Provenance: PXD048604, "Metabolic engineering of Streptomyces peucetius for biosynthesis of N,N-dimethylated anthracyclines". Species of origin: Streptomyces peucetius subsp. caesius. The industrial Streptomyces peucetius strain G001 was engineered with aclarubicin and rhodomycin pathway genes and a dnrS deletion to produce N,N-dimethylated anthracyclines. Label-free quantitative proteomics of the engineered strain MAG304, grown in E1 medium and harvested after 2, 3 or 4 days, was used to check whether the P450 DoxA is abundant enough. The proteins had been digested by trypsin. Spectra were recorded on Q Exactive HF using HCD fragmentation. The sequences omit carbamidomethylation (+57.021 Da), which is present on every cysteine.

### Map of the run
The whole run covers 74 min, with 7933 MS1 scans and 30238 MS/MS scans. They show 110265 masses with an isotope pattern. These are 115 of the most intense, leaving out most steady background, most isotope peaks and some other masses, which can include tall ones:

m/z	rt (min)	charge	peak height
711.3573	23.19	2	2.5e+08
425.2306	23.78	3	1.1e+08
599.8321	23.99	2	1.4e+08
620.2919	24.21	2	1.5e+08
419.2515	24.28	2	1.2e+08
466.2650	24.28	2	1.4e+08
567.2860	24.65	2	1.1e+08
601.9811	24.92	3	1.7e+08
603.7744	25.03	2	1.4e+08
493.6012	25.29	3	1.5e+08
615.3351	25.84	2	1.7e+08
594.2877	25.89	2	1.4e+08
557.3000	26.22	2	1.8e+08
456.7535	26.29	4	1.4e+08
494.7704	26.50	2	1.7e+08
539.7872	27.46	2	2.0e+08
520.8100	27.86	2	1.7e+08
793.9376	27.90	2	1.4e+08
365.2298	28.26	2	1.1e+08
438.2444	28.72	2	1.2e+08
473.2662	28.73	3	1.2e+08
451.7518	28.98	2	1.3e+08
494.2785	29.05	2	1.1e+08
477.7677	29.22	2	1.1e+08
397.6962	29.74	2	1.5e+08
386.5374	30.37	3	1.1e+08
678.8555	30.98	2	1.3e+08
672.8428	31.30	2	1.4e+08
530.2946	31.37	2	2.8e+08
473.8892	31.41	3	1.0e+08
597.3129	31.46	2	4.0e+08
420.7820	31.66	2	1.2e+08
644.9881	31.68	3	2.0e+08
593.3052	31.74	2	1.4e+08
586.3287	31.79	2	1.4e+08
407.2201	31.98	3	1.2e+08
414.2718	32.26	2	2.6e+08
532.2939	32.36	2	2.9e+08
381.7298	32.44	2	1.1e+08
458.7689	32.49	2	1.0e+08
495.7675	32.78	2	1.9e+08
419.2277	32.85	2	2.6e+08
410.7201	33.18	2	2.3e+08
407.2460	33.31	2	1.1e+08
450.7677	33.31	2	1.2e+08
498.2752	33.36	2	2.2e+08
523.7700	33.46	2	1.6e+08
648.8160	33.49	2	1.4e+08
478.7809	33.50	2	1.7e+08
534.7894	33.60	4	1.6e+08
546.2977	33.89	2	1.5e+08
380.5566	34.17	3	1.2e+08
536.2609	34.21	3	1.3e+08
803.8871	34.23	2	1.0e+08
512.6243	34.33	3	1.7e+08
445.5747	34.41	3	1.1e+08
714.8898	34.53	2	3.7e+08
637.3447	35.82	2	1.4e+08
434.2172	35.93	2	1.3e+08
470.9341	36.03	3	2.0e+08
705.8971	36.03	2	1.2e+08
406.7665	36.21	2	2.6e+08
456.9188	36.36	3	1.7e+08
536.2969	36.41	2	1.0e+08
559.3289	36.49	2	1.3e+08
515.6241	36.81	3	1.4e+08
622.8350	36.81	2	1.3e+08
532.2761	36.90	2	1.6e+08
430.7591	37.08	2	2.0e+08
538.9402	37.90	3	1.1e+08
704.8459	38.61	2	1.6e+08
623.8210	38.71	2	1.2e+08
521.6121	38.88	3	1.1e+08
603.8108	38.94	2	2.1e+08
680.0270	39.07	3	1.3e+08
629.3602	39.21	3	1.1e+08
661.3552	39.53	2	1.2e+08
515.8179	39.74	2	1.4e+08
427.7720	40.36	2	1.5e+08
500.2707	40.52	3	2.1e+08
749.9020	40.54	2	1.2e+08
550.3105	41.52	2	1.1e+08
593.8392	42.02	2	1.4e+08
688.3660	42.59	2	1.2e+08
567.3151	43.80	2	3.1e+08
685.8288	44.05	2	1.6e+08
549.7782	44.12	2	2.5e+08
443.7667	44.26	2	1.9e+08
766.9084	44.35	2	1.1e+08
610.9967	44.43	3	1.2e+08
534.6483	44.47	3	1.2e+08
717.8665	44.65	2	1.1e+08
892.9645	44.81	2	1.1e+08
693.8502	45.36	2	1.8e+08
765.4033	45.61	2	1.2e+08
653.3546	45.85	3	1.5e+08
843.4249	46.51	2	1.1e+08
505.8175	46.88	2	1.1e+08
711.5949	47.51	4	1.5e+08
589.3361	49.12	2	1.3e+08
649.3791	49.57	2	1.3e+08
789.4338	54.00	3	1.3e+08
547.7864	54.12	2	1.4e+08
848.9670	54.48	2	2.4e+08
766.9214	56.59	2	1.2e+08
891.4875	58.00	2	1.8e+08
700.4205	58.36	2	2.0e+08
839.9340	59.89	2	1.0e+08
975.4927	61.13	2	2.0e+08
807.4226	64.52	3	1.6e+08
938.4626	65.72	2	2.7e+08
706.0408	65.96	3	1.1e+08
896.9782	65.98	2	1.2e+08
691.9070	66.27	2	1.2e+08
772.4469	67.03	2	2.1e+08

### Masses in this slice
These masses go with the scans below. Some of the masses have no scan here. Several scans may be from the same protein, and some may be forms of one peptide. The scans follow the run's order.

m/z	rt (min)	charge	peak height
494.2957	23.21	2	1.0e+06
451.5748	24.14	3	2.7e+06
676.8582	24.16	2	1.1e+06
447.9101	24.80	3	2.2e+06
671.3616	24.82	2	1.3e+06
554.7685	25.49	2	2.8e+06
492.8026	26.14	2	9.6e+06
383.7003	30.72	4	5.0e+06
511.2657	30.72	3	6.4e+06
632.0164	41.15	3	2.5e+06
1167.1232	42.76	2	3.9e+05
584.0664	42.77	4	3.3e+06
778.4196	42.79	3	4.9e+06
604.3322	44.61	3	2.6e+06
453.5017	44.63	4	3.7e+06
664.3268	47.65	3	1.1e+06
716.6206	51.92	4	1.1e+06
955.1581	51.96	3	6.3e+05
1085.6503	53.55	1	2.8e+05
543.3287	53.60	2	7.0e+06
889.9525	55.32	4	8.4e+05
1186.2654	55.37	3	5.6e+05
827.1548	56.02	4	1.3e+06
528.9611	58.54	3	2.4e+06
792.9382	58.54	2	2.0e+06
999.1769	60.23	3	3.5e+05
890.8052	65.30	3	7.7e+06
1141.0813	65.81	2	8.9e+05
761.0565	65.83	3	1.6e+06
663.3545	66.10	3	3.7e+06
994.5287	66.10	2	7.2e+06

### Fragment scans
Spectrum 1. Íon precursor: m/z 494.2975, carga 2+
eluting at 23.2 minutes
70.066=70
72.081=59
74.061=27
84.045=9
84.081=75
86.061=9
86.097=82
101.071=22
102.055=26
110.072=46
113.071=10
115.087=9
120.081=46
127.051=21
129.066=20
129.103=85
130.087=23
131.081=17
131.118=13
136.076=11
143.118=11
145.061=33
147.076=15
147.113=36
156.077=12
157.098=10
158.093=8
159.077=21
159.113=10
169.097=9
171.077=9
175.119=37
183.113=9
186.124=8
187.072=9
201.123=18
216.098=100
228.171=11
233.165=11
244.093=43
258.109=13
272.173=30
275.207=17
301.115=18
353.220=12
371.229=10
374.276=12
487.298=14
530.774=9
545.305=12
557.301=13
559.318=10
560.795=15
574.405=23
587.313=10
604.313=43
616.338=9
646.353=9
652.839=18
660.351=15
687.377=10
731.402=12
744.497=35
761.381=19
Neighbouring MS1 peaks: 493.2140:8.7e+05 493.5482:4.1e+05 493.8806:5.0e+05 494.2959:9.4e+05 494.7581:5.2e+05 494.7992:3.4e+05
Likeliest peptide: KKAAELAEK
Probability correct: 50%
What each peak is: 84.045 -> immonium E-H2O | 84.081 -> immonium K-NH3 | 86.097 -> immonium L/I | 102.055 -> immonium E | 129.103 -> y1-H2O+ | 130.087 -> y1-NH3+ | 147.113 -> y1+ | 660.351 -> y6+ | 731.402 -> y7+

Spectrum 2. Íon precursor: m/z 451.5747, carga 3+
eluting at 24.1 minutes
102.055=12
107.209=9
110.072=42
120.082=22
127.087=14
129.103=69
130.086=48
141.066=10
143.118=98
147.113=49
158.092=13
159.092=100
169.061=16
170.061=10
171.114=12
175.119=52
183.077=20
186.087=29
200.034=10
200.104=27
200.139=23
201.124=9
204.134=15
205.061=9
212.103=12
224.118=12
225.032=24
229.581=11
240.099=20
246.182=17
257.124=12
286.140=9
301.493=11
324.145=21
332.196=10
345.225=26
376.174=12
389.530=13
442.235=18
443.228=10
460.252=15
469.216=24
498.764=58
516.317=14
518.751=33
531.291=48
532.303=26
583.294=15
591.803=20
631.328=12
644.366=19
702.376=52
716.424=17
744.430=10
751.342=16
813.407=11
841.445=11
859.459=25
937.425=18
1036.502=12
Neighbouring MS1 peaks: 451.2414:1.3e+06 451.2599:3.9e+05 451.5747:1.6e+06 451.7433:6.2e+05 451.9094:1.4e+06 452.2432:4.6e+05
Likeliest peptide: AVWHDGRDVAVK
Probability correct: 99%
From: AarF/ABC1/UbiB kinase family protein (OGH68_24275, A0ABY6IEI9)
What each peak is: 110.072 -> immonium H | 129.103 -> y1-H2O+ | 130.086 -> y1-NH3+ | 143.118 -> a2+ | 147.113 -> y1+ | 159.092 -> immonium W | 171.114 -> b2+ | 246.182 -> y2+ | 286.140 -> int(DVA) | 324.145 -> int(WH) | 469.216 -> b8++ | 498.764 -> y9++ | 518.751 -> b9++ | 583.294 -> y10-NH3++ | 591.803 -> y10++ | 744.430 -> y7+ | 841.445 -> y8-H2O+ | 859.459 -> y8+ | 937.425 -> b8+ | 1036.502 -> b9+

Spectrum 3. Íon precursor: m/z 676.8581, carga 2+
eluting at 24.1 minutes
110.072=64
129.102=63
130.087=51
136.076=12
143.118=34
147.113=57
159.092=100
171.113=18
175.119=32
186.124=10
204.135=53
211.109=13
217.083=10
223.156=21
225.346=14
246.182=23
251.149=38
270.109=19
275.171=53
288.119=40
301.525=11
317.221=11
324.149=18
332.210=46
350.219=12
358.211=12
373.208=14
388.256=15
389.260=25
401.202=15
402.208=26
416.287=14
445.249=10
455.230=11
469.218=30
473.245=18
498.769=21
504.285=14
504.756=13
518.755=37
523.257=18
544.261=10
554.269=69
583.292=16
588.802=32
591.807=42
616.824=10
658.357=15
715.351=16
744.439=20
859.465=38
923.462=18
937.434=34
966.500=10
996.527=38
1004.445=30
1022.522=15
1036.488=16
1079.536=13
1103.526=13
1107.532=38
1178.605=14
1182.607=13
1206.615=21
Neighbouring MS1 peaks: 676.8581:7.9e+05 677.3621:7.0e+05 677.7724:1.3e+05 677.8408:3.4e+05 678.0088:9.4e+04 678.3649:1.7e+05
The same neutral mass as scan 2, in a different charge state and at about the same time. Shared peaks include scan 2's b9+, b9++, y1+, y2+, y7+, y8+, y9++ and y10++.
Likeliest peptide: AVWHDGRDVAVK
Probability correct: 99%
From: AarF/ABC1/UbiB kinase family protein (OGH68_24275, A0ABY6IEI9)
What each peak is: 110.072 -> immonium H | 129.102 -> y1-H2O+ | 130.087 -> y1-NH3+ | 143.118 -> a2+ | 147.113 -> y1+ | 159.092 -> immonium W | 171.113 -> b2+ | 246.182 -> y2+ | 317.221 -> y3+ | 324.149 -> int(WH) | 416.287 -> y4+ | 469.218 -> b8++ | 498.769 -> y9++ | 518.755 -> b9++ | 554.269 -> b10++ | 583.292 -> y10-NH3++ | 591.807 -> y10++ | 744.439 -> y7+ | 859.465 -> y8+ | 937.434 -> b8+ | 996.527 -> y9+ | 1036.488 -> b9+ | 1079.536 -> a10+ | 1107.532 -> b10+ | 1178.605 -> a11+ | 1182.607 -> y10+ | 1206.615 -> b11+

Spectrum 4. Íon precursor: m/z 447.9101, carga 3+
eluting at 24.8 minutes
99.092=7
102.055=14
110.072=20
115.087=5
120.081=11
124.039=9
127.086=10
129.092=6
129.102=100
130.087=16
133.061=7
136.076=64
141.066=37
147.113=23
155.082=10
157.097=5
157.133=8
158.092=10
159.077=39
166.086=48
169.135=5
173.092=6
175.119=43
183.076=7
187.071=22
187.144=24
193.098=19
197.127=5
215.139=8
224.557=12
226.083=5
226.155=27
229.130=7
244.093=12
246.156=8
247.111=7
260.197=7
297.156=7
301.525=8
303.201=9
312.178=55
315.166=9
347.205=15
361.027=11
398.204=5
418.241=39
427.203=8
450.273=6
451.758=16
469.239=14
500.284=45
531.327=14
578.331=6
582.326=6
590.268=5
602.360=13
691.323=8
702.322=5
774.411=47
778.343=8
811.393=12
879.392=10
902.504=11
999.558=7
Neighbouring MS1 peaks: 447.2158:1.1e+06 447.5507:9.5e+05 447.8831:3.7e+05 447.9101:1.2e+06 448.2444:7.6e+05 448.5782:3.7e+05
Likeliest peptide: GEGVPKGDALATAR
Probability correct: 99%
What each peak is: 102.055 -> immonium E | 158.092 -> y1-NH3+ | 159.077 -> a2+ | 175.119 -> y1+ | 187.071 -> b2+ | 226.083 -> b3-H2O+ | 229.130 -> y2-NH3+ | 244.093 -> b3+ | 246.156 -> y2+ | 347.205 -> y3+ | 398.204 -> int(PKGD) | 418.241 -> y4+ | 451.758 -> y9++ | 469.239 -> int(PKGDA) | 500.284 -> y10++ | 531.327 -> y5+ | 578.331 -> y12++ | 582.326 -> int(PKGDAL) | 602.360 -> y6+ | 774.411 -> y8+ | 811.393 -> b9+ | 902.504 -> y9+ | 999.558 -> y10+
Further peaks fit a co-eluting peptide: VM(+15.99)TLTSTYDHR/3 at m/z 447.22, with 247.111 -> b2+ | 312.178 -> y2+ | 427.203 -> y3+ | 590.268 -> y4+ | 778.343 -> y6+ | 879.392 -> y7+

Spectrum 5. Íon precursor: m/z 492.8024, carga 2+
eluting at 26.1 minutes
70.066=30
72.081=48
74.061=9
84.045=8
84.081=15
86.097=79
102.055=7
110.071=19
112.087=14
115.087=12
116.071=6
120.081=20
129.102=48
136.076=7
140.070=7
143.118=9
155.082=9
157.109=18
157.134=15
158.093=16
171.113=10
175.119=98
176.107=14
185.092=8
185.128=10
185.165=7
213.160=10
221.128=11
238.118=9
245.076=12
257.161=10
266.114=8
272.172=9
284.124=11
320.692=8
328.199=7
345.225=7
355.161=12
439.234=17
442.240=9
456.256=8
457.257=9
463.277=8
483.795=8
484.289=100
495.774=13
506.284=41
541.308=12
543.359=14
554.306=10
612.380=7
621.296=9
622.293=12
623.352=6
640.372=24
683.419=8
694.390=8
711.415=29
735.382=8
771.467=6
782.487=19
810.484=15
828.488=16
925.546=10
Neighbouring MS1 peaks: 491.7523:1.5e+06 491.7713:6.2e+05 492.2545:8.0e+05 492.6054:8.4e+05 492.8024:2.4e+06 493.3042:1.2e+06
Likeliest peptide: RGVEVVAVR
Probability correct: 99%
From: 2,3,4,5-tetrahydropyridine-2,6-dicarboxylate N-succinyltransferase (dapD, A0ABY6I6J4)
What each peak is: 72.081 -> immonium V | 84.045 -> immonium E-H2O | 102.055 -> immonium E | 112.087 -> immonium R-NH3 | 143.118 -> int(VA-CO) | 157.109 -> y1-H2O+ | 158.093 -> y1-NH3+ | 171.113 -> int(VA) | 175.119 -> y1+ | 257.161 -> y2-NH3+ | 320.692 -> b6++ | 328.199 -> y3-NH3+ | 345.225 -> y3+ | 442.240 -> b4+ | 483.795 -> precursor-H2O++ | 484.289 -> precursor-NH3++ | 541.308 -> b5+ | 543.359 -> y5+ | 612.380 -> a6+ | 623.352 -> b6-NH3+ | 640.372 -> b6+ | 683.419 -> a7+ | 694.390 -> b7-NH3+ | 711.415 -> b7+ | 771.467 -> y7+ | 782.487 -> a8+ | 810.484 -> b8+ | 828.488 -> y8+

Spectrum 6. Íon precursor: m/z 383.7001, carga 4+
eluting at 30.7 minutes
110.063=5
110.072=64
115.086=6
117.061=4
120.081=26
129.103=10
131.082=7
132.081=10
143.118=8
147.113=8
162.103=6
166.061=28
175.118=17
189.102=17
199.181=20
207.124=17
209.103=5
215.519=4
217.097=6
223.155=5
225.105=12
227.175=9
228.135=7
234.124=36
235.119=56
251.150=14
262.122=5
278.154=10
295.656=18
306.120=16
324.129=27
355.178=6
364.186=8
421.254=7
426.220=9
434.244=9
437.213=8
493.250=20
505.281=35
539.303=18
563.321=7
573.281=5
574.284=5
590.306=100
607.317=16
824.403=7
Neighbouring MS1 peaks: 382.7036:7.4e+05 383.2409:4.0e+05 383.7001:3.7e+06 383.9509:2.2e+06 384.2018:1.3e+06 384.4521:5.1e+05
Likeliest peptide: TGLLHADPHPGNFR
Probability correct: 90%
From: AarF/ABC1/UbiB kinase family protein (OGH68_24275, A0ABY6IEI9)
What each peak is: 110.072 -> immonium H | 120.081 -> immonium F | 131.082 -> a2+ | 175.118 -> y1+ | 295.656 -> y5++ | 324.129 -> int(HAD) | 364.186 -> y6++ | 421.254 -> int(GLLH) | 437.213 -> int(LHAD) | 493.250 -> y4+ | 573.281 -> y5-NH3+ | 590.306 -> y5+ | 824.403 -> y7+

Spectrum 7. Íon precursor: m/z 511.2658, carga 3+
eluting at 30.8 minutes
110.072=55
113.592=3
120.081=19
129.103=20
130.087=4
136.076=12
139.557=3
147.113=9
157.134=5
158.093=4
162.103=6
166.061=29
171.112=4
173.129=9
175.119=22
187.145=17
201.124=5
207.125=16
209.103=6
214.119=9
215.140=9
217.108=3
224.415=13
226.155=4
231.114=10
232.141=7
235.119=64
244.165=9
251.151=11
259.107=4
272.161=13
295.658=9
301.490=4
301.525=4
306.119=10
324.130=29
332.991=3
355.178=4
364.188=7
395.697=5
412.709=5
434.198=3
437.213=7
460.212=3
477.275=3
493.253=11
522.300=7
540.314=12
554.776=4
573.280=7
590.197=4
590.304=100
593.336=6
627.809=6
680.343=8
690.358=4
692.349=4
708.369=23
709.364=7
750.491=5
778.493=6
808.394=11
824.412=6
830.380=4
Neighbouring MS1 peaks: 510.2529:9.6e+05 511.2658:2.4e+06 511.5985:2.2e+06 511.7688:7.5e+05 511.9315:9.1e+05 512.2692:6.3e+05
Same neutral mass as scan 6, in a different charge state and at about the same time. Recurring here: that scan's y1+, y4+, y5+, y5++, y6++ and y7+.
Likeliest peptide: TGLLHADPHPGNFR
Probability correct: 99%
From: AarF/ABC1/UbiB kinase family protein (OGH68_24275, A0ABY6IEI9)
What each peak is: 110.072 -> immonium H | 120.081 -> immonium F | 158.093 -> y1-NH3+ | 171.112 -> int(GL) | 175.119 -> y1+ | 207.125 -> int(PH-CO) | 209.103 -> int(HA) | 235.119 -> int(PH) | 244.165 -> a3+ | 251.151 -> int(LH) | 272.161 -> b3+ | 295.658 -> y5++ | 324.130 -> int(HAD) | 364.188 -> y6++ | 412.709 -> y7++ | 437.213 -> int(LHAD) | 493.253 -> y4+ | 522.300 -> b5+ | 573.280 -> y5-NH3+ | 590.304 -> y5+ | 593.336 -> b6+ | 690.358 -> b7-H2O+ | 708.369 -> b7+ | 824.412 -> y7+

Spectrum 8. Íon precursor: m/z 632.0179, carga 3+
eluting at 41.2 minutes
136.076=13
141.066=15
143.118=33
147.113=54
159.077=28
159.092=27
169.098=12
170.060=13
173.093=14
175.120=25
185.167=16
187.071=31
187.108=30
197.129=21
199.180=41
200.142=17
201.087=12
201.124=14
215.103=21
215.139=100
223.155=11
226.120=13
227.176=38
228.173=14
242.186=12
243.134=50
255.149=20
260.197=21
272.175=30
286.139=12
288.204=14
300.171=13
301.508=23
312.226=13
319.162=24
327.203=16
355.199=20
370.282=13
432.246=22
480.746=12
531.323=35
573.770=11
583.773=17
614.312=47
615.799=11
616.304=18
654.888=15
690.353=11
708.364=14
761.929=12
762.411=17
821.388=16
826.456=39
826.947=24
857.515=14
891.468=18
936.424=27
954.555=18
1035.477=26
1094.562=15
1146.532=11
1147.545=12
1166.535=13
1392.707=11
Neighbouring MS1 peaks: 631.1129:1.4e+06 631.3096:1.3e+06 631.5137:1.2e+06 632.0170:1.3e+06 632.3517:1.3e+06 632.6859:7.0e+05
Likeliest peptide: LEEVDRPTPGEGQLLLK
Probability correct: 90%
From: NADPH:quinone oxidoreductase family protein (OGH68_34455, A0ABY6IIS2)
What each peak is: 147.113 -> y1+ | 215.139 -> a2+ | 242.186 -> y2-H2O+ | 243.134 -> b2+ | 260.197 -> y2+ | 654.888 -> y12++ | 761.929 -> y14++ | 826.456 -> y15++ | 857.515 -> y8+ | 954.555 -> y9+ | 1094.562 -> b10+

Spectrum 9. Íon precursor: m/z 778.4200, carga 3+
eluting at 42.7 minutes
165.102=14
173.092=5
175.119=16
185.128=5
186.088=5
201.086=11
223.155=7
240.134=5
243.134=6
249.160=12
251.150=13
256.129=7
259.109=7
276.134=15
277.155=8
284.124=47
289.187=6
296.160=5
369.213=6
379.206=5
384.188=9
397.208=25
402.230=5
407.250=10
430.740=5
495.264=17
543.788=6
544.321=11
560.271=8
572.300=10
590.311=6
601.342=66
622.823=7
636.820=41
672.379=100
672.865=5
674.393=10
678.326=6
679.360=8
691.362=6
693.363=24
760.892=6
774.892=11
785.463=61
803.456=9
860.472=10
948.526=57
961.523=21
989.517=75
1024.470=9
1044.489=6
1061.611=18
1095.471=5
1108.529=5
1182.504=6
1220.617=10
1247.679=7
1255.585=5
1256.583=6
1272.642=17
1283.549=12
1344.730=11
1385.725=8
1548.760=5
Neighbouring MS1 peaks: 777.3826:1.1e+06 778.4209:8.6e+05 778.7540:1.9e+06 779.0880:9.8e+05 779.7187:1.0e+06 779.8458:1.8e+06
Likeliest peptide: HLRPVAEGEPGELYIAGGQLAR
Probability correct: 99%
What each peak is: 175.119 -> y1+ | 185.128 -> int(IA) | 186.088 -> int(GQ) | 223.155 -> a2+ | 243.134 -> int(EL) | 249.160 -> int(LY-CO) | 251.150 -> b2+ | 277.155 -> int(LY) | 284.124 -> int(GEP) | 397.208 -> int(PVAE) | 402.230 -> b7++ | 407.250 -> b3+ | 430.740 -> b8++ | 495.264 -> b9++ | 543.788 -> b10++ | 544.321 -> y5+ | 560.271 -> int(PGELY) | 572.300 -> b11++ | 601.342 -> y6+ | 636.820 -> b12++ | 672.379 -> y7+ | 672.865 -> y13++ | 693.363 -> b13++ | 774.892 -> b14++ | 785.463 -> y8+ | 803.456 -> b7+ | 860.472 -> b8+ | 948.526 -> y9+ | 961.523 -> a9+ | 989.517 -> b9+ | 1061.611 -> y10+ | 1247.679 -> y12+ | 1272.642 -> b12+ | 1344.730 -> y13+ | 1385.725 -> b13+
Further peaks fit a co-eluting peptide: EALAAAHESLDALTDHTSVDAAK/3 at m/z 779.39, with 201.086 -> b2+ | 289.187 -> y3+ | 590.311 -> y6+ | 691.362 -> y7+ | 1108.529 -> b11+

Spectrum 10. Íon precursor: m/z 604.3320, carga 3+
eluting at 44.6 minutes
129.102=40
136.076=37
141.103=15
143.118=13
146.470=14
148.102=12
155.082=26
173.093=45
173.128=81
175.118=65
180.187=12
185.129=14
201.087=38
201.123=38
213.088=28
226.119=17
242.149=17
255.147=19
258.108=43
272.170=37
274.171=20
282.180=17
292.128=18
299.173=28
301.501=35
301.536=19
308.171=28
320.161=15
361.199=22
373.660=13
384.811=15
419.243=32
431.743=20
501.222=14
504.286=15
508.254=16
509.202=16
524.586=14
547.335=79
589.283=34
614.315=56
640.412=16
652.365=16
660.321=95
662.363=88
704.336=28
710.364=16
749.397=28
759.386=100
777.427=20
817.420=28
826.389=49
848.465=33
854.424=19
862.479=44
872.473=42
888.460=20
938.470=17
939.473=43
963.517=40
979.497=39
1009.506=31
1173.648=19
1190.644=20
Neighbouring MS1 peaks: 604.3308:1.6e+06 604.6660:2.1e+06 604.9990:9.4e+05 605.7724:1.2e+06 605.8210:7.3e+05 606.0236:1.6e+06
Likeliest peptide: AEGLHLQVTSIDKFPR
Probability correct: 99%
From: 2,3,4,5-tetrahydropyridine-2,6-dicarboxylate N-succinyltransferase (dapD, A0ABY6I6J4)
What each peak is: 173.093 -> a2+ | 175.118 -> y1+ | 201.087 -> b2+ | 255.147 -> y2-NH3+ | 258.108 -> b3+ | 272.170 -> y2+ | 274.171 -> y4++ | 308.171 -> int(GLH) | 419.243 -> y3+ | 431.743 -> y7++ | 508.254 -> b5+ | 547.335 -> y4+ | 652.365 -> y11++ | 662.363 -> y5+ | 749.397 -> b7+ | 848.465 -> b8+ | 862.479 -> y7+ | 963.517 -> y8+ | 1173.648 -> y10-NH3+ | 1190.644 -> y10+

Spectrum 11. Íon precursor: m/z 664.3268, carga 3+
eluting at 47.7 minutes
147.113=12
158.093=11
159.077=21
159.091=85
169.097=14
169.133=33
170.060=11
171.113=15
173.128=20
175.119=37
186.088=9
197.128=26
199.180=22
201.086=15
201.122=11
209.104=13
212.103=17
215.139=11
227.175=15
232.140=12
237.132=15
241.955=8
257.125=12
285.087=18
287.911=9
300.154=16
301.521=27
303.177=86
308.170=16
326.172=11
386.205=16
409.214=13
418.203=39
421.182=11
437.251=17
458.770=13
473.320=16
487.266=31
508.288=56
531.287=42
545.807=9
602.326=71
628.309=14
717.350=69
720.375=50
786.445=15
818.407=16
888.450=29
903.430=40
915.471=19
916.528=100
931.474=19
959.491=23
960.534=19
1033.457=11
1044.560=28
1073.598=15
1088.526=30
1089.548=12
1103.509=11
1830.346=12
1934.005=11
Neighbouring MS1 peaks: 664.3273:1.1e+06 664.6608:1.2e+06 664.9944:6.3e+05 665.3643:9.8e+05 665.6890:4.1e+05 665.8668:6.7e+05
Likeliest peptide: TVVHAPDPAAEWDAIDAGR
Probability correct: 99%
What each peak is: 158.093 -> y1-NH3+ | 159.091 -> immonium W | 169.097 -> int(AP) | 173.128 -> a2+ | 175.119 -> y1+ | 201.086 -> int(AE) | 201.122 -> b2+ | 209.104 -> int(HA) | 232.140 -> y2+ | 237.132 -> int(VH) | 300.154 -> int(DAI) | 303.177 -> y3+ | 308.170 -> int(VHA) | 409.214 -> b8++ | 418.203 -> y4+ | 421.182 -> int(HAPD) | 437.251 -> b4+ | 508.288 -> b5+ | 531.287 -> y5+ | 602.326 -> y6+ | 717.350 -> y7+ | 888.450 -> b9+ | 903.430 -> y8+ | 959.491 -> b10+ | 1088.526 -> b11+ | 1103.509 -> y10+

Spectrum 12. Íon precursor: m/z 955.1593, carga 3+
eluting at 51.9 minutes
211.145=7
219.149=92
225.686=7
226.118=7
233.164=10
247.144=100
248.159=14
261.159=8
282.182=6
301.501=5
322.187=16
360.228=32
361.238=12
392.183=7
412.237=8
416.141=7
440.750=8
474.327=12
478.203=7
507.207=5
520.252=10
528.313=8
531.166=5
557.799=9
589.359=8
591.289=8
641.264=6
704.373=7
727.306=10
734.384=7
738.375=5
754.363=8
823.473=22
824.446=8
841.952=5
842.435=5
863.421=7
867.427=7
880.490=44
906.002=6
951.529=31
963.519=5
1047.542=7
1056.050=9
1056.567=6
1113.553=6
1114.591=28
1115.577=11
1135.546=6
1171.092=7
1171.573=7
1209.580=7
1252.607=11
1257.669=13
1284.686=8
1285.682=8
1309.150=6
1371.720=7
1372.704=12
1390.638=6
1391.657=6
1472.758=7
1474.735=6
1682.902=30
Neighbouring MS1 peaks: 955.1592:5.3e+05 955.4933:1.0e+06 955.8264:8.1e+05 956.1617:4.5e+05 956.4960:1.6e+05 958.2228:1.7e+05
Likeliest peptide: VFLYDDGQDKPLTSGLYAGPHDIITK
Probability correct: 99%
What each peak is: 211.145 -> int(PL) | 219.149 -> a2+ | 226.118 -> int(AGP) | 233.164 -> int(FL-CO) | 247.144 -> b2+ | 248.159 -> y2+ | 261.159 -> int(FL) | 360.228 -> b3+ | 361.238 -> y3+ | 392.183 -> int(LYD) | 412.237 -> y7++ | 416.141 -> int(DDGQ) | 440.750 -> y8++ | 474.327 -> y4+ | 507.207 -> int(LYDD) | 557.799 -> y10++ | 589.359 -> y5+ | 591.289 -> b10++ | 823.473 -> y7+ | 841.952 -> y16++ | 880.490 -> y8+ | 906.002 -> y17++ | 951.529 -> y9+ | 963.519 -> y18++ | 1047.542 -> y20-NH3++ | 1056.050 -> y20++ | 1113.553 -> y21++ | 1114.591 -> y10+ | 1171.092 -> y22++ | 1252.607 -> y23++ | 1284.686 -> y12+ | 1285.682 -> y12+ isotope | 1309.150 -> y24++ | 1371.720 -> y13+ | 1391.657 -> b12+ | 1472.758 -> y14+ | 1474.735 -> b13-H2O+ | 1682.902 -> y16+

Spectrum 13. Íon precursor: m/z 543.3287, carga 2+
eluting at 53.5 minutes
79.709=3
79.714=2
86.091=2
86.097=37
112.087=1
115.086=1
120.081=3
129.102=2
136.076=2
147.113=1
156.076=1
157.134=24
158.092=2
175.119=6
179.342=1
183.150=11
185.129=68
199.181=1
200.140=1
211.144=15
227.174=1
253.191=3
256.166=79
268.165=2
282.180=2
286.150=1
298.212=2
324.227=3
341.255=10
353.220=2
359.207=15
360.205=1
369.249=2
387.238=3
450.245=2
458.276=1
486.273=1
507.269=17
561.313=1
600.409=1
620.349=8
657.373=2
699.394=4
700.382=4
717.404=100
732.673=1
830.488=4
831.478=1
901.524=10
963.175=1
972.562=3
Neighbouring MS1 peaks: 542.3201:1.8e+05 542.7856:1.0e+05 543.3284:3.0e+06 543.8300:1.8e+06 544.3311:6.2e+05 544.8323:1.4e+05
Likeliest peptide: LAALPLGFAGR
Probability correct: 99%
From: AarF/ABC1/UbiB kinase family protein (OGH68_24275, A0ABY6IEI9)
What each peak is: 86.097 -> immonium L/I | 112.087 -> immonium R-NH3 | 120.081 -> immonium F | 157.134 -> a2+ | 158.092 -> y1-NH3+ | 175.119 -> y1+ | 183.150 -> int(LP-CO) | 185.129 -> b2+ | 211.144 -> int(LP) | 256.166 -> b3+ | 268.165 -> int(PLG) | 282.180 -> int(ALP) | 286.150 -> y3-NH3+ | 324.227 -> int(LPL) | 341.255 -> a4+ | 353.220 -> int(AALP) | 359.207 -> y7++ | 369.249 -> b4+ | 450.245 -> y4+ | 486.273 -> int(PLGFA) | 507.269 -> y5+ | 620.349 -> y6+ | 700.382 -> y7-NH3+ | 717.404 -> y7+ | 830.488 -> y8+ | 901.524 -> y9+ | 972.562 -> y10+

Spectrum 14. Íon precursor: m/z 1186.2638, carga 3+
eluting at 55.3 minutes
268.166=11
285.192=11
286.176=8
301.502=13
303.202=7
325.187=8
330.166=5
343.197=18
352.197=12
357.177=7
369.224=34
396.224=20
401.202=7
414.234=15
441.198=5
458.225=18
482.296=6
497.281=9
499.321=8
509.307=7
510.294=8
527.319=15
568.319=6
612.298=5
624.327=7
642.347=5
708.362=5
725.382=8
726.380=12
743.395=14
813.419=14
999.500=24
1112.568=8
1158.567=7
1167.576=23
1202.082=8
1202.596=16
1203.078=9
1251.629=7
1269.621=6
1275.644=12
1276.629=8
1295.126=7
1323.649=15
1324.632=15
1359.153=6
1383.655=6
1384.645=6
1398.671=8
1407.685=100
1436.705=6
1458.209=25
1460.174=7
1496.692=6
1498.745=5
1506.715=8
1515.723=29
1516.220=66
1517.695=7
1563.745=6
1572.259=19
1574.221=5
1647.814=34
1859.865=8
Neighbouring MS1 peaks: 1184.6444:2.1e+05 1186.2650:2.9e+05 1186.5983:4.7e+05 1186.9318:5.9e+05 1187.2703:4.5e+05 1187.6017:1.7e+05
Likeliest peptide: ALTQLDTPAGSVSGATARPDGSVEYLWSSAAQPPR
Probability correct: 99%
What each peak is: 268.166 -> b3-H2O+ | 286.176 -> b3+ | 325.187 -> int(LTQ-H2O) | 330.166 -> int(LDT) | 343.197 -> int(LTQ) | 352.197 -> y3-NH3+ | 357.177 -> int(QLD) | 369.224 -> y3+ | 396.224 -> b4-H2O+ | 414.234 -> b4+ | 458.225 -> int(TQLD) | 497.281 -> y4+ | 499.321 -> a5+ | 509.307 -> b5-H2O+ | 510.294 -> b5-NH3+ | 527.319 -> b5+ | 568.319 -> y5+ | 624.327 -> b6-H2O+ | 642.347 -> b6+ | 725.382 -> b7-H2O+ | 726.380 -> y7+ | 743.395 -> b7+ | 813.419 -> y8+ | 999.500 -> y9+ | 1112.568 -> y10+ | 1158.567 -> y22++ | 1202.082 -> y23++ | 1251.629 -> y24++ | 1275.644 -> y11+ | 1295.126 -> y25++ | 1323.649 -> y26++ | 1359.153 -> y27++ | 1398.671 -> y28-H2O++ | 1407.685 -> y28++ | 1458.209 -> y29++ | 1506.715 -> y30-H2O++ | 1515.723 -> y30++ | 1516.220 -> y30++ isotope | 1563.745 -> y31-NH3++ | 1572.259 -> y31++ | 1647.814 -> y15+ | 1859.865 -> y17+

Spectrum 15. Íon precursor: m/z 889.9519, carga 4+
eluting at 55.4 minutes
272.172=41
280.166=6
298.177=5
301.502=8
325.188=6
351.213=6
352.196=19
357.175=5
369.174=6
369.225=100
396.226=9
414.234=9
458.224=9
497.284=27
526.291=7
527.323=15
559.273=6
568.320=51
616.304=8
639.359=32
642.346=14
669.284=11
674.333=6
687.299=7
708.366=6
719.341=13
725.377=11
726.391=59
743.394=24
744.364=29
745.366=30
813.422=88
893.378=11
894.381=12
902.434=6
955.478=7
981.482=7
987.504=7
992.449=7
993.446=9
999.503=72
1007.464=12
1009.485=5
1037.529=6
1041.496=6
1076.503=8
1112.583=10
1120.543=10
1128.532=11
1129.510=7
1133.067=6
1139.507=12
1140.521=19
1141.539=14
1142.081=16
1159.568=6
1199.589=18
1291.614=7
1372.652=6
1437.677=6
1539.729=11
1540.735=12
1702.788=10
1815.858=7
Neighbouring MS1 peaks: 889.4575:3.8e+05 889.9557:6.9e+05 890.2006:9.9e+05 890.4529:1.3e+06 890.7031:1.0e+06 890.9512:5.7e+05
Same neutral mass as scan 14, at another charge and at about the same time. Recurring here: scan 14's b7+, y3+, y4+, y5+, y7+, y8+, y9+ and y10+.
Likeliest peptide: ALTQLDTPAGSVSGATARPDGSVEYLWSSAAQPPR
Probability correct: 90%
What each peak is: 272.172 -> y2+ | 351.213 -> y3-H2O+ | 352.196 -> y3-NH3+ | 357.175 -> int(QLD) | 369.225 -> y3+ | 396.226 -> b4-H2O+ | 414.234 -> b4+ | 458.224 -> int(TQLD) | 497.284 -> y4+ | 527.323 -> b5+ | 568.320 -> y5+ | 639.359 -> y6+ | 642.346 -> b6+ | 725.377 -> b7-H2O+ | 726.391 -> y7+ | 743.394 -> b7+ | 813.422 -> y8+ | 955.478 -> b20++ | 981.482 -> y9-H2O+ | 999.503 -> y9+ | 1037.529 -> b11-H2O+ | 1112.583 -> y10+

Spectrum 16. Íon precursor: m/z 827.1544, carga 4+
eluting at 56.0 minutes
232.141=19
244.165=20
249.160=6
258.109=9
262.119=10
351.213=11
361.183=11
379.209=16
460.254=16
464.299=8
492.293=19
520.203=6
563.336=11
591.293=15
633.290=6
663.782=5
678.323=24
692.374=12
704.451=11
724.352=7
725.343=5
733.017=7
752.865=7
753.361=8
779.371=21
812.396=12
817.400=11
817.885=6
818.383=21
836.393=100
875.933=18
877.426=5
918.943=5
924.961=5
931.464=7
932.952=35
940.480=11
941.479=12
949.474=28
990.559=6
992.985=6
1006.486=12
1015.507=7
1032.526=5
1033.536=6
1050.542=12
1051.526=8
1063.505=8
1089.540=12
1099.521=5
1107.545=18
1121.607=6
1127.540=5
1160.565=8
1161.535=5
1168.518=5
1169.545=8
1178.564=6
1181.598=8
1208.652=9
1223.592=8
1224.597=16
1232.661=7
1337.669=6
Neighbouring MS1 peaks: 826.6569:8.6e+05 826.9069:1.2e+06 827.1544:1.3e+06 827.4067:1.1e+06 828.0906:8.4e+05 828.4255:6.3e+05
Likeliest peptide: LGAHLAEGTTVMHEGFVNFNAGTLGTSMVEGR as its M+2 isotope
Probability correct: 90%
Not ruled out: LGAHLAEGTTVMHEGFVNFN(+0.98)AGTLGTSMVEGR as its M+1 isotope (10%)
A deamidated peptide is hard to tell from a heavier isotope of the unmodified one.
From: 2,3,4,5-tetrahydropyridine-2,6-dicarboxylate N-succinyltransferase (dapD, A0ABY6I6J4)
What each peak is, assuming the first: 232.141 -> y2+ | 258.109 -> int(AEG) | 262.119 -> int(NF) | 351.213 -> a4+ | 361.183 -> y3+ | 379.209 -> b4+ | 460.254 -> y4+ | 464.299 -> a5+ | 492.293 -> b5+ | 563.336 -> b6+ | 591.293 -> y5+ | 678.323 -> y6+ | 692.374 -> b7+ | 724.352 -> b14++ | 733.017 -> b21+++ | 752.865 -> b15++ | 753.361 -> b15++ isotope | 779.371 -> y7+ | 817.400 -> b16-H2O++ | 818.383 -> y8-H2O+ | 836.393 -> y8+ | 875.933 -> b17++ | 931.464 -> y9-H2O+ | 932.952 -> b18++ | 949.474 -> y9+ | 1006.486 -> b19++ | 1032.526 -> y10-H2O+ | 1033.536 -> y10-H2O+ isotope | 1063.505 -> b20++ | 1089.540 -> y11-H2O+ | 1107.545 -> y11+ | 1127.540 -> b22++ | 1160.565 -> y12-H2O+ | 1169.545 -> b23-NH3++ | 1181.598 -> b12+

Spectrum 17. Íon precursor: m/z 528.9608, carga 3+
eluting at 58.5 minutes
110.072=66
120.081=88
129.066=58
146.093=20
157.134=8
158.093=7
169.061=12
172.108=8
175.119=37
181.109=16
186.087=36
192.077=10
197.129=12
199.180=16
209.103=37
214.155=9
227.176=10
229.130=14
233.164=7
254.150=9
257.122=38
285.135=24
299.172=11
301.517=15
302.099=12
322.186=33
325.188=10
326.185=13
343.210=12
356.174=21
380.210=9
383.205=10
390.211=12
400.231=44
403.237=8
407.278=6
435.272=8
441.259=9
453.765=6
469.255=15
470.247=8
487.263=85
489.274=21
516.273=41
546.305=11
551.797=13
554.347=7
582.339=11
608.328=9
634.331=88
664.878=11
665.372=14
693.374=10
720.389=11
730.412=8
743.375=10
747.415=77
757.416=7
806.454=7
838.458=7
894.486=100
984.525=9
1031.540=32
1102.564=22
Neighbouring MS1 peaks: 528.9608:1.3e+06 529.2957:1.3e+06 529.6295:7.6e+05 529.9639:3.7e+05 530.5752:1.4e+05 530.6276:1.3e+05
Likeliest peptide: AGQLLAHFLFSGPAR
Probability correct: 99%
From: AarF/ABC1/UbiB kinase family protein (OGH68_24275, A0ABY6IEI9)
What each peak is: 110.072 -> immonium H | 120.081 -> immonium F | 129.066 -> b2+ | 158.093 -> y1-NH3+ | 172.108 -> y3++ | 175.119 -> y1+ | 181.109 -> int(AH-CO) | 186.087 -> int(GQ) | 199.180 -> int(LL-CO) | 209.103 -> int(AH) | 227.176 -> int(LL) | 229.130 -> a3+ | 257.122 -> b3+ | 285.135 -> int(HF) | 299.172 -> int(GQL) | 322.186 -> int(LAH) | 326.185 -> y3-NH3+ | 343.210 -> y3+ | 356.174 -> int(AHF) | 383.205 -> y4-NH3+ | 400.231 -> y4+ | 435.272 -> int(LLAH) | 469.255 -> y5-H2O+ | 487.263 -> y5+ | 516.273 -> y9++ | 551.797 -> y10++ | 608.328 -> y11++ | 634.331 -> y6+ | 664.878 -> y12++ | 720.389 -> y13-NH3++ | 747.415 -> y7+ | 757.416 -> y14++ | 838.458 -> b8+ | 894.486 -> y8+ | 1031.540 -> y9+

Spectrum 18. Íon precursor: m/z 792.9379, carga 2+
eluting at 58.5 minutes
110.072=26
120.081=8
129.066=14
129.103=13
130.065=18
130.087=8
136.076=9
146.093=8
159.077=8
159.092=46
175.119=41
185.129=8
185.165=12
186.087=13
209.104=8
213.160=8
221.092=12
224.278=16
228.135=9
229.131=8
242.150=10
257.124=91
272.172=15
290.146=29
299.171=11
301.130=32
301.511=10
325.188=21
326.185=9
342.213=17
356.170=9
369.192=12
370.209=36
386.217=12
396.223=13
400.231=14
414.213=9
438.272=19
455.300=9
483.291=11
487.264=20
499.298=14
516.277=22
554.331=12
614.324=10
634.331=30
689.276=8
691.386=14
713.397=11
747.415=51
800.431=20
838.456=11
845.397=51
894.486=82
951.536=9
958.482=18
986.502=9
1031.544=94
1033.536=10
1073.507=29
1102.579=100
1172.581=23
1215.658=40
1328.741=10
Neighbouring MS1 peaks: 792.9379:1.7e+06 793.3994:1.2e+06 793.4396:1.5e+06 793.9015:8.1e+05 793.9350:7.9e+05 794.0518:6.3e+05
The same neutral mass as scan 17, in a different charge state and at about the same time. The peaks in common include scan 17's y1+, y4+, y5+, y6+, y7+, y8+, y9+ and y9++.
Likeliest peptide: AGQLLAHFLFSGPAR
Probability correct: 99%
From: AarF/ABC1/UbiB kinase family protein (OGH68_24275, A0ABY6IEI9)
What each peak is: 110.072 -> immonium H | 120.081 -> immonium F | 129.066 -> b2+ | 175.119 -> y1+ | 185.129 -> int(LA) | 186.087 -> int(GQ) | 209.104 -> int(AH) | 229.131 -> a3+ | 242.150 -> int(QL) | 257.124 -> b3+ | 299.171 -> int(GQL) | 326.185 -> y3-NH3+ | 342.213 -> a4+ | 356.170 -> int(AHF) | 370.209 -> b4+ | 400.231 -> y4+ | 455.300 -> a5+ | 483.291 -> b5+ | 487.264 -> y5+ | 516.277 -> y9++ | 554.331 -> b6+ | 634.331 -> y6+ | 691.386 -> b7+ | 747.415 -> y7+ | 838.456 -> b8+ | 894.486 -> y8+ | 951.536 -> b9+ | 1031.544 -> y9+ | 1102.579 -> y10+ | 1215.658 -> y11+ | 1328.741 -> y12+

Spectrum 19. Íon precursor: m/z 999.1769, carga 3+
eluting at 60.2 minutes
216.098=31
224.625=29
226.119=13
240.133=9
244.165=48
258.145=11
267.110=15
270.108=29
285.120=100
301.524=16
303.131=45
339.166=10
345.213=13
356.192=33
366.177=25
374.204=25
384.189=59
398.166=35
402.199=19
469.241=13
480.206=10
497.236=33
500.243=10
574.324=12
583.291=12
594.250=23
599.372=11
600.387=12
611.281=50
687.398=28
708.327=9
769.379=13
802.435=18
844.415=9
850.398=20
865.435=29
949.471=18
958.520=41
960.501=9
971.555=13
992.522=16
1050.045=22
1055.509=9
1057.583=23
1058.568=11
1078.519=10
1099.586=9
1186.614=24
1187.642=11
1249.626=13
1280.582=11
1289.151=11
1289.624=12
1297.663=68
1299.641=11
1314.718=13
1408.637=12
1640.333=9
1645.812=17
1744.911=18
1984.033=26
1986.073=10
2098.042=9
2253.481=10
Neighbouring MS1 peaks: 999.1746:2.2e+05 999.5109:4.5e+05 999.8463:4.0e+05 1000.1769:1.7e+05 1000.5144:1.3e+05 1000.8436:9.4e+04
Likeliest peptide: SAGSVPGNQVN(+0.98)PAAVEAMKEVGVDISAATPK
Probability correct: 95%
What each peak is: 216.098 -> b3+ | 240.133 -> int(PAA) | 244.165 -> y2+ | 258.145 -> int(KE) | 285.120 -> b4-H2O+ | 303.131 -> b4+ | 345.213 -> y3+ | 374.204 -> a5+ | 384.189 -> b5-H2O+ | 402.199 -> b5+ | 574.324 -> y6+ | 611.281 -> int(PGNQVN(+0.98)) | 687.398 -> y7+ | 802.435 -> y8+ | 958.520 -> y10+ | 992.522 -> y20++ | 1050.045 -> y21++ | 1057.583 -> y11+ | 1099.586 -> y22++ | 1186.614 -> y12+ | 1289.151 -> y26-NH3++ | 1297.663 -> y26++ | 1314.718 -> y13+ | 1744.911 -> y17+ | 1984.033 -> y20+

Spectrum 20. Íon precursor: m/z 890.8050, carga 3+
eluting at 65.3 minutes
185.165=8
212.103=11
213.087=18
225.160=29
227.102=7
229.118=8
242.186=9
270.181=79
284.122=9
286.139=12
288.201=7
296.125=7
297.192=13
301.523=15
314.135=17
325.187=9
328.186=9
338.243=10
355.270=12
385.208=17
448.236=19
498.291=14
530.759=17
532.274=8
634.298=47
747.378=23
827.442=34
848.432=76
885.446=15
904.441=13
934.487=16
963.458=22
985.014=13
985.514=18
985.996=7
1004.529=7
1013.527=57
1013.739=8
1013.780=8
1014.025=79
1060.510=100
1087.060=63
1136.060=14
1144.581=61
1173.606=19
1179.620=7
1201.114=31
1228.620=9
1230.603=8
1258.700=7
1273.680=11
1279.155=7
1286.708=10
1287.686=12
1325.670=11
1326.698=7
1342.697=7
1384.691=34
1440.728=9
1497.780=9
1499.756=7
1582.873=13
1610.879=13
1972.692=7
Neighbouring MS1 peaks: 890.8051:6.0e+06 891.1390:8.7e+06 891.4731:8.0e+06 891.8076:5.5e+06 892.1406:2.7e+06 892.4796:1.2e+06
Likeliest peptide: LGVLDFGTVDRLPGGLPDTIGECLR
Probability correct: 99%
From: AarF/ABC1/UbiB kinase family protein (OGH68_24275, A0ABY6IEI9)
What each peak is: 212.103 -> int(PGG) | 213.087 -> int(PD) | 229.118 -> int(LD) | 242.186 -> a3+ | 270.181 -> b3+ | 288.201 -> y2+ | 296.125 -> int(PDT-H2O) | 314.135 -> int(PDT) | 325.187 -> int(LPGG) | 328.186 -> int(VLD) | 385.208 -> int(GVLD) | 448.236 -> y3+ | 498.291 -> b5+ | 530.759 -> y9++ | 634.298 -> y5+ | 747.378 -> y6+ | 827.442 -> y15++ | 848.432 -> y7+ | 934.487 -> y17++ | 963.458 -> y8+ | 985.014 -> y18++ | 985.514 -> y18++ isotope | 1004.529 -> y19-H2O++ | 1013.527 -> y19++ | 1014.025 -> y19++ isotope | 1060.510 -> y9+ | 1087.060 -> y20++ | 1136.060 -> y21-NH3++ | 1144.581 -> y21++ | 1201.114 -> y22++ | 1230.603 -> y11+ | 1279.155 -> y24++ | 1286.708 -> b12+ | 1384.691 -> y13+ | 1610.879 -> b16+

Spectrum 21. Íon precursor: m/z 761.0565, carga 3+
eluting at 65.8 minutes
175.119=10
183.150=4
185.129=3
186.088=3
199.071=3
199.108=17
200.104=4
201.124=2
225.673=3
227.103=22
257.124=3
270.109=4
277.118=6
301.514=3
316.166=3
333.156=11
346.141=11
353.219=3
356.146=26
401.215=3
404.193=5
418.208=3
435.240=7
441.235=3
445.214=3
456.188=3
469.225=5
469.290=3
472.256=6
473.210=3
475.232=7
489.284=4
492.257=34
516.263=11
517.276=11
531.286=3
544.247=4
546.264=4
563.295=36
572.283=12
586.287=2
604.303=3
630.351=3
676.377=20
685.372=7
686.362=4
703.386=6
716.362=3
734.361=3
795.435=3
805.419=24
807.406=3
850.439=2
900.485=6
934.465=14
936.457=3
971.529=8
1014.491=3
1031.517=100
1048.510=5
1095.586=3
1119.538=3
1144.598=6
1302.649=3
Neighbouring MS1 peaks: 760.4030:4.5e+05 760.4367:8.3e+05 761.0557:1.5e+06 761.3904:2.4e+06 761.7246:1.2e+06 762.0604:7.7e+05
Likeliest peptide: FGQALSVFESALPEEIAGPYR
Probability correct: 99%
From: AarF/ABC1/UbiB kinase family protein (OGH68_24275, A0ABY6IEI9)
What each peak is: 175.119 -> y1+ | 185.129 -> int(AL) | 186.088 -> int(GQ) | 199.108 -> int(PE-CO) | 200.104 -> int(QA) | 201.124 -> int(LS) | 227.103 -> int(PE) | 257.124 -> int(GQA) | 277.118 -> int(FE) | 333.156 -> b3+ | 356.146 -> int(PEE) | 404.193 -> b4+ | 418.208 -> y3-NH3+ | 435.240 -> y3+ | 475.232 -> y4-NH3+ | 489.284 -> a5+ | 492.257 -> y4+ | 516.263 -> y9++ | 517.276 -> b5+ | 546.264 -> y5-NH3+ | 563.295 -> y5+ | 604.303 -> b6+ | 676.377 -> y6+ | 685.372 -> b7-H2O+ | 703.386 -> b7+ | 716.362 -> y13++ | 805.419 -> y7+ | 850.439 -> b8+ | 934.465 -> y8+ | 1014.491 -> y9-NH3+ | 1031.517 -> y9+ | 1048.510 -> b10-H2O+ | 1119.538 -> b11-H2O+ | 1144.598 -> y10+

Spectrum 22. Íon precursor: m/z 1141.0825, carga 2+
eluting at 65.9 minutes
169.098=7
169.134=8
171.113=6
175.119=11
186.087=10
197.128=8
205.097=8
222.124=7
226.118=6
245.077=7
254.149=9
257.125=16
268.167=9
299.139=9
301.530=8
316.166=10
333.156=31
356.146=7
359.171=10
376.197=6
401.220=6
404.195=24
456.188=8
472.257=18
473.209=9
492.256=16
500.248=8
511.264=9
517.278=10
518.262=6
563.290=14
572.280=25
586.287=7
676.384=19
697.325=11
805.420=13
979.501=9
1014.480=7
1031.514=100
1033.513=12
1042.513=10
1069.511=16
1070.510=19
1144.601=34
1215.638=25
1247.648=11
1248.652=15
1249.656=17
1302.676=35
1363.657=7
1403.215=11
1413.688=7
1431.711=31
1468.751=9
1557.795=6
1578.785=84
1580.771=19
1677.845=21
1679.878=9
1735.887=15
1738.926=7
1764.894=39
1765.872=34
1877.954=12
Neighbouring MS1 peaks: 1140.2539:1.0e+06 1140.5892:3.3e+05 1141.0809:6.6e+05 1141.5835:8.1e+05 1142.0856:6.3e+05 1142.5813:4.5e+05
Same neutral mass as scan 21, at another charge and at about the same time. The peaks in common include scan 21's b5+, y1+, y4+, y5+, y6+, y7+, y9+ and y10+.
Likeliest peptide: FGQALSVFESALPEEIAGPYR
Probability correct: 99%
From: AarF/ABC1/UbiB kinase family protein (OGH68_24275, A0ABY6IEI9)
What each peak is: 175.119 -> y1+ | 186.087 -> int(GQ) | 205.097 -> b2+ | 226.118 -> int(AGP) | 257.125 -> int(GQA) | 333.156 -> b3+ | 356.146 -> int(PEE) | 376.197 -> a4+ | 404.195 -> b4+ | 492.256 -> y4+ | 500.248 -> b5-NH3+ | 517.278 -> b5+ | 563.290 -> y5+ | 676.384 -> y6+ | 805.420 -> y7+ | 979.501 -> b9+ | 1014.480 -> y9-NH3+ | 1031.514 -> y9+ | 1144.601 -> y10+ | 1215.638 -> y11+ | 1302.676 -> y12+ | 1413.688 -> y13-H2O+ | 1431.711 -> y13+ | 1578.785 -> y14+ | 1677.845 -> y15+ | 1764.894 -> y16+ | 1877.954 -> y17+

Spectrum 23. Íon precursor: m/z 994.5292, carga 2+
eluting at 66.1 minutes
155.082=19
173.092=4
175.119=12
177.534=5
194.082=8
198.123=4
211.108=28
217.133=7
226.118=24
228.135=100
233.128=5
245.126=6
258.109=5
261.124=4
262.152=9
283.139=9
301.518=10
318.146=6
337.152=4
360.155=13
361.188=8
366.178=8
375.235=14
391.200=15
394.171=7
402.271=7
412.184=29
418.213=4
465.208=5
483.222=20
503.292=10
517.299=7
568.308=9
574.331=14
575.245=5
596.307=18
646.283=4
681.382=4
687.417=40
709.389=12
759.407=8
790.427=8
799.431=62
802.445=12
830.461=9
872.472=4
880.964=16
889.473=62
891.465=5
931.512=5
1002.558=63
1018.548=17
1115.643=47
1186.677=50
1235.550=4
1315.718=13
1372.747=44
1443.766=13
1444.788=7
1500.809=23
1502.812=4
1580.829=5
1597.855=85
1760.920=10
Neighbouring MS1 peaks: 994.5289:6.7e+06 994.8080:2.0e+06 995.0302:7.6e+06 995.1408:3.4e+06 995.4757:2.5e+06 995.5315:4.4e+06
Likeliest peptide: VQYPGAGEALLSDLAQLSR
Probability correct: 99%
From: AarF/ABC1/UbiB kinase family protein (OGH68_24275, A0ABY6IEI9)
What each peak is: 155.082 -> int(PG) | 175.119 -> y1+ | 211.108 -> b2-NH3+ | 226.118 -> int(PGA) | 228.135 -> b2+ | 233.128 -> int(YP-CO) | 245.126 -> y2-NH3+ | 258.109 -> int(AGE) | 261.124 -> int(YP) | 262.152 -> y2+ | 283.139 -> int(PGAG) | 318.146 -> int(YPG) | 375.235 -> y3+ | 391.200 -> b3+ | 412.184 -> int(PGAGE) | 483.222 -> int(PGAGEA) | 503.292 -> y4+ | 574.331 -> y5+ | 687.417 -> y6+ | 790.427 -> y16-H2O++ | 799.431 -> y16++ | 802.445 -> y7+ | 880.964 -> y17++ | 889.473 -> y8+ | 1002.558 -> y9+ | 1115.643 -> y10+ | 1186.677 -> y11+ | 1315.718 -> y12+ | 1372.747 -> y13+ | 1443.766 -> y14+ | 1500.809 -> y15+ | 1580.829 -> y16-NH3+ | 1597.855 -> y16+ | 1760.920 -> y17+

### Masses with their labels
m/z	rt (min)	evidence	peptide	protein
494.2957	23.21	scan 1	KKAAELAEK (only a guess)	-
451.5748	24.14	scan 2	AVWHDGRDVAVK	AarF/ABC1/UbiB kinase family protein (A0ABY6IEI9)
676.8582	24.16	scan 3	AVWHDGRDVAVK	AarF/ABC1/UbiB kinase family protein (A0ABY6IEI9)
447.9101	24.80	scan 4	GEGVPKGDALATAR	-
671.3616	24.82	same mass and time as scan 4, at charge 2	GEGVPKGDALATAR	-
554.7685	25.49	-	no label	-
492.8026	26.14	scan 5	RGVEVVAVR	dapD
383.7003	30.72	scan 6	TGLLHADPHPGNFR	AarF/ABC1/UbiB kinase family protein (A0ABY6IEI9)
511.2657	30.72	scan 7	TGLLHADPHPGNFR	AarF/ABC1/UbiB kinase family protein (A0ABY6IEI9)
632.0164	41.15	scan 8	LEEVDRPTPGEGQLLLK	NADPH:quinone oxidoreductase family protein (A0ABY6IIS2)
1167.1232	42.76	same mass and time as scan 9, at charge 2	HLRPVAEGEPGELYIAGGQLAR	-
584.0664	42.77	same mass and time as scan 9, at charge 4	HLRPVAEGEPGELYIAGGQLAR	-
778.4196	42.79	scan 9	HLRPVAEGEPGELYIAGGQLAR	-
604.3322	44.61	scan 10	AEGLHLQVTSIDKFPR	dapD
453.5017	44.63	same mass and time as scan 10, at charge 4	AEGLHLQVTSIDKFPR	dapD
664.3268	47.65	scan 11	TVVHAPDPAAEWDAIDAGR	-
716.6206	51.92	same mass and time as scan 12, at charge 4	VFLYDDGQDKPLTSGLYAGPHDIITK	-
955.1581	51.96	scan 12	VFLYDDGQDKPLTSGLYAGPHDIITK	-
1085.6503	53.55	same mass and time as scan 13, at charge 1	LAALPLGFAGR	AarF/ABC1/UbiB kinase family protein (A0ABY6IEI9)
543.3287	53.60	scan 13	LAALPLGFAGR	AarF/ABC1/UbiB kinase family protein (A0ABY6IEI9)
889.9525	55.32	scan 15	ALTQLDTPAGSVSGATARPDGSVEYLWSSAAQPPR	-
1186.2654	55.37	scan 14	ALTQLDTPAGSVSGATARPDGSVEYLWSSAAQPPR	-
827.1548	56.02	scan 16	LGAHLAEGTTVMHEGFVNFNAGTLGTSMVEGR as its M+2 isotope	dapD
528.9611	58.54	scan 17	AGQLLAHFLFSGPAR	AarF/ABC1/UbiB kinase family protein (A0ABY6IEI9)
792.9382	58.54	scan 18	AGQLLAHFLFSGPAR	AarF/ABC1/UbiB kinase family protein (A0ABY6IEI9)
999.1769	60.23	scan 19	SAGSVPGNQVN(+0.98)PAAVEAMKEVGVDISAATPK	-
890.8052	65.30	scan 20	LGVLDFGTVDRLPGGLPDTIGECLR	AarF/ABC1/UbiB kinase family protein (A0ABY6IEI9)
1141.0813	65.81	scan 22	FGQALSVFESALPEEIAGPYR	AarF/ABC1/UbiB kinase family protein (A0ABY6IEI9)
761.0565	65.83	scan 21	FGQALSVFESALPEEIAGPYR	AarF/ABC1/UbiB kinase family protein (A0ABY6IEI9)
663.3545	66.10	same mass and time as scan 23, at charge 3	VQYPGAGEALLSDLAQLSR	AarF/ABC1/UbiB kinase family protein (A0ABY6IEI9)
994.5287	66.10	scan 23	VQYPGAGEALLSDLAQLSR	AarF/ABC1/UbiB kinase family protein (A0ABY6IEI9)

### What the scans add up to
- Scans 2, 3, 6, 7, 13, 17, 18, 20, 21, 22 and 23: 7 peptides of AarF/ABC1/UbiB kinase family protein (OGH68_24275, A0ABY6IEI9). These scans cover residues 15-25, 68-88, 141-171, 260-288 and 300-324 of its 451 residues.
- Scans 5, 10 and 16: 3 peptides of 2,3,4,5-tetrahydropyridine-2,6-dicarboxylate N-succinyltransferase (dapD, A0ABY6I6J4). These scans cover residues 72-80, 147-162 and 182-213 of its 330 residues.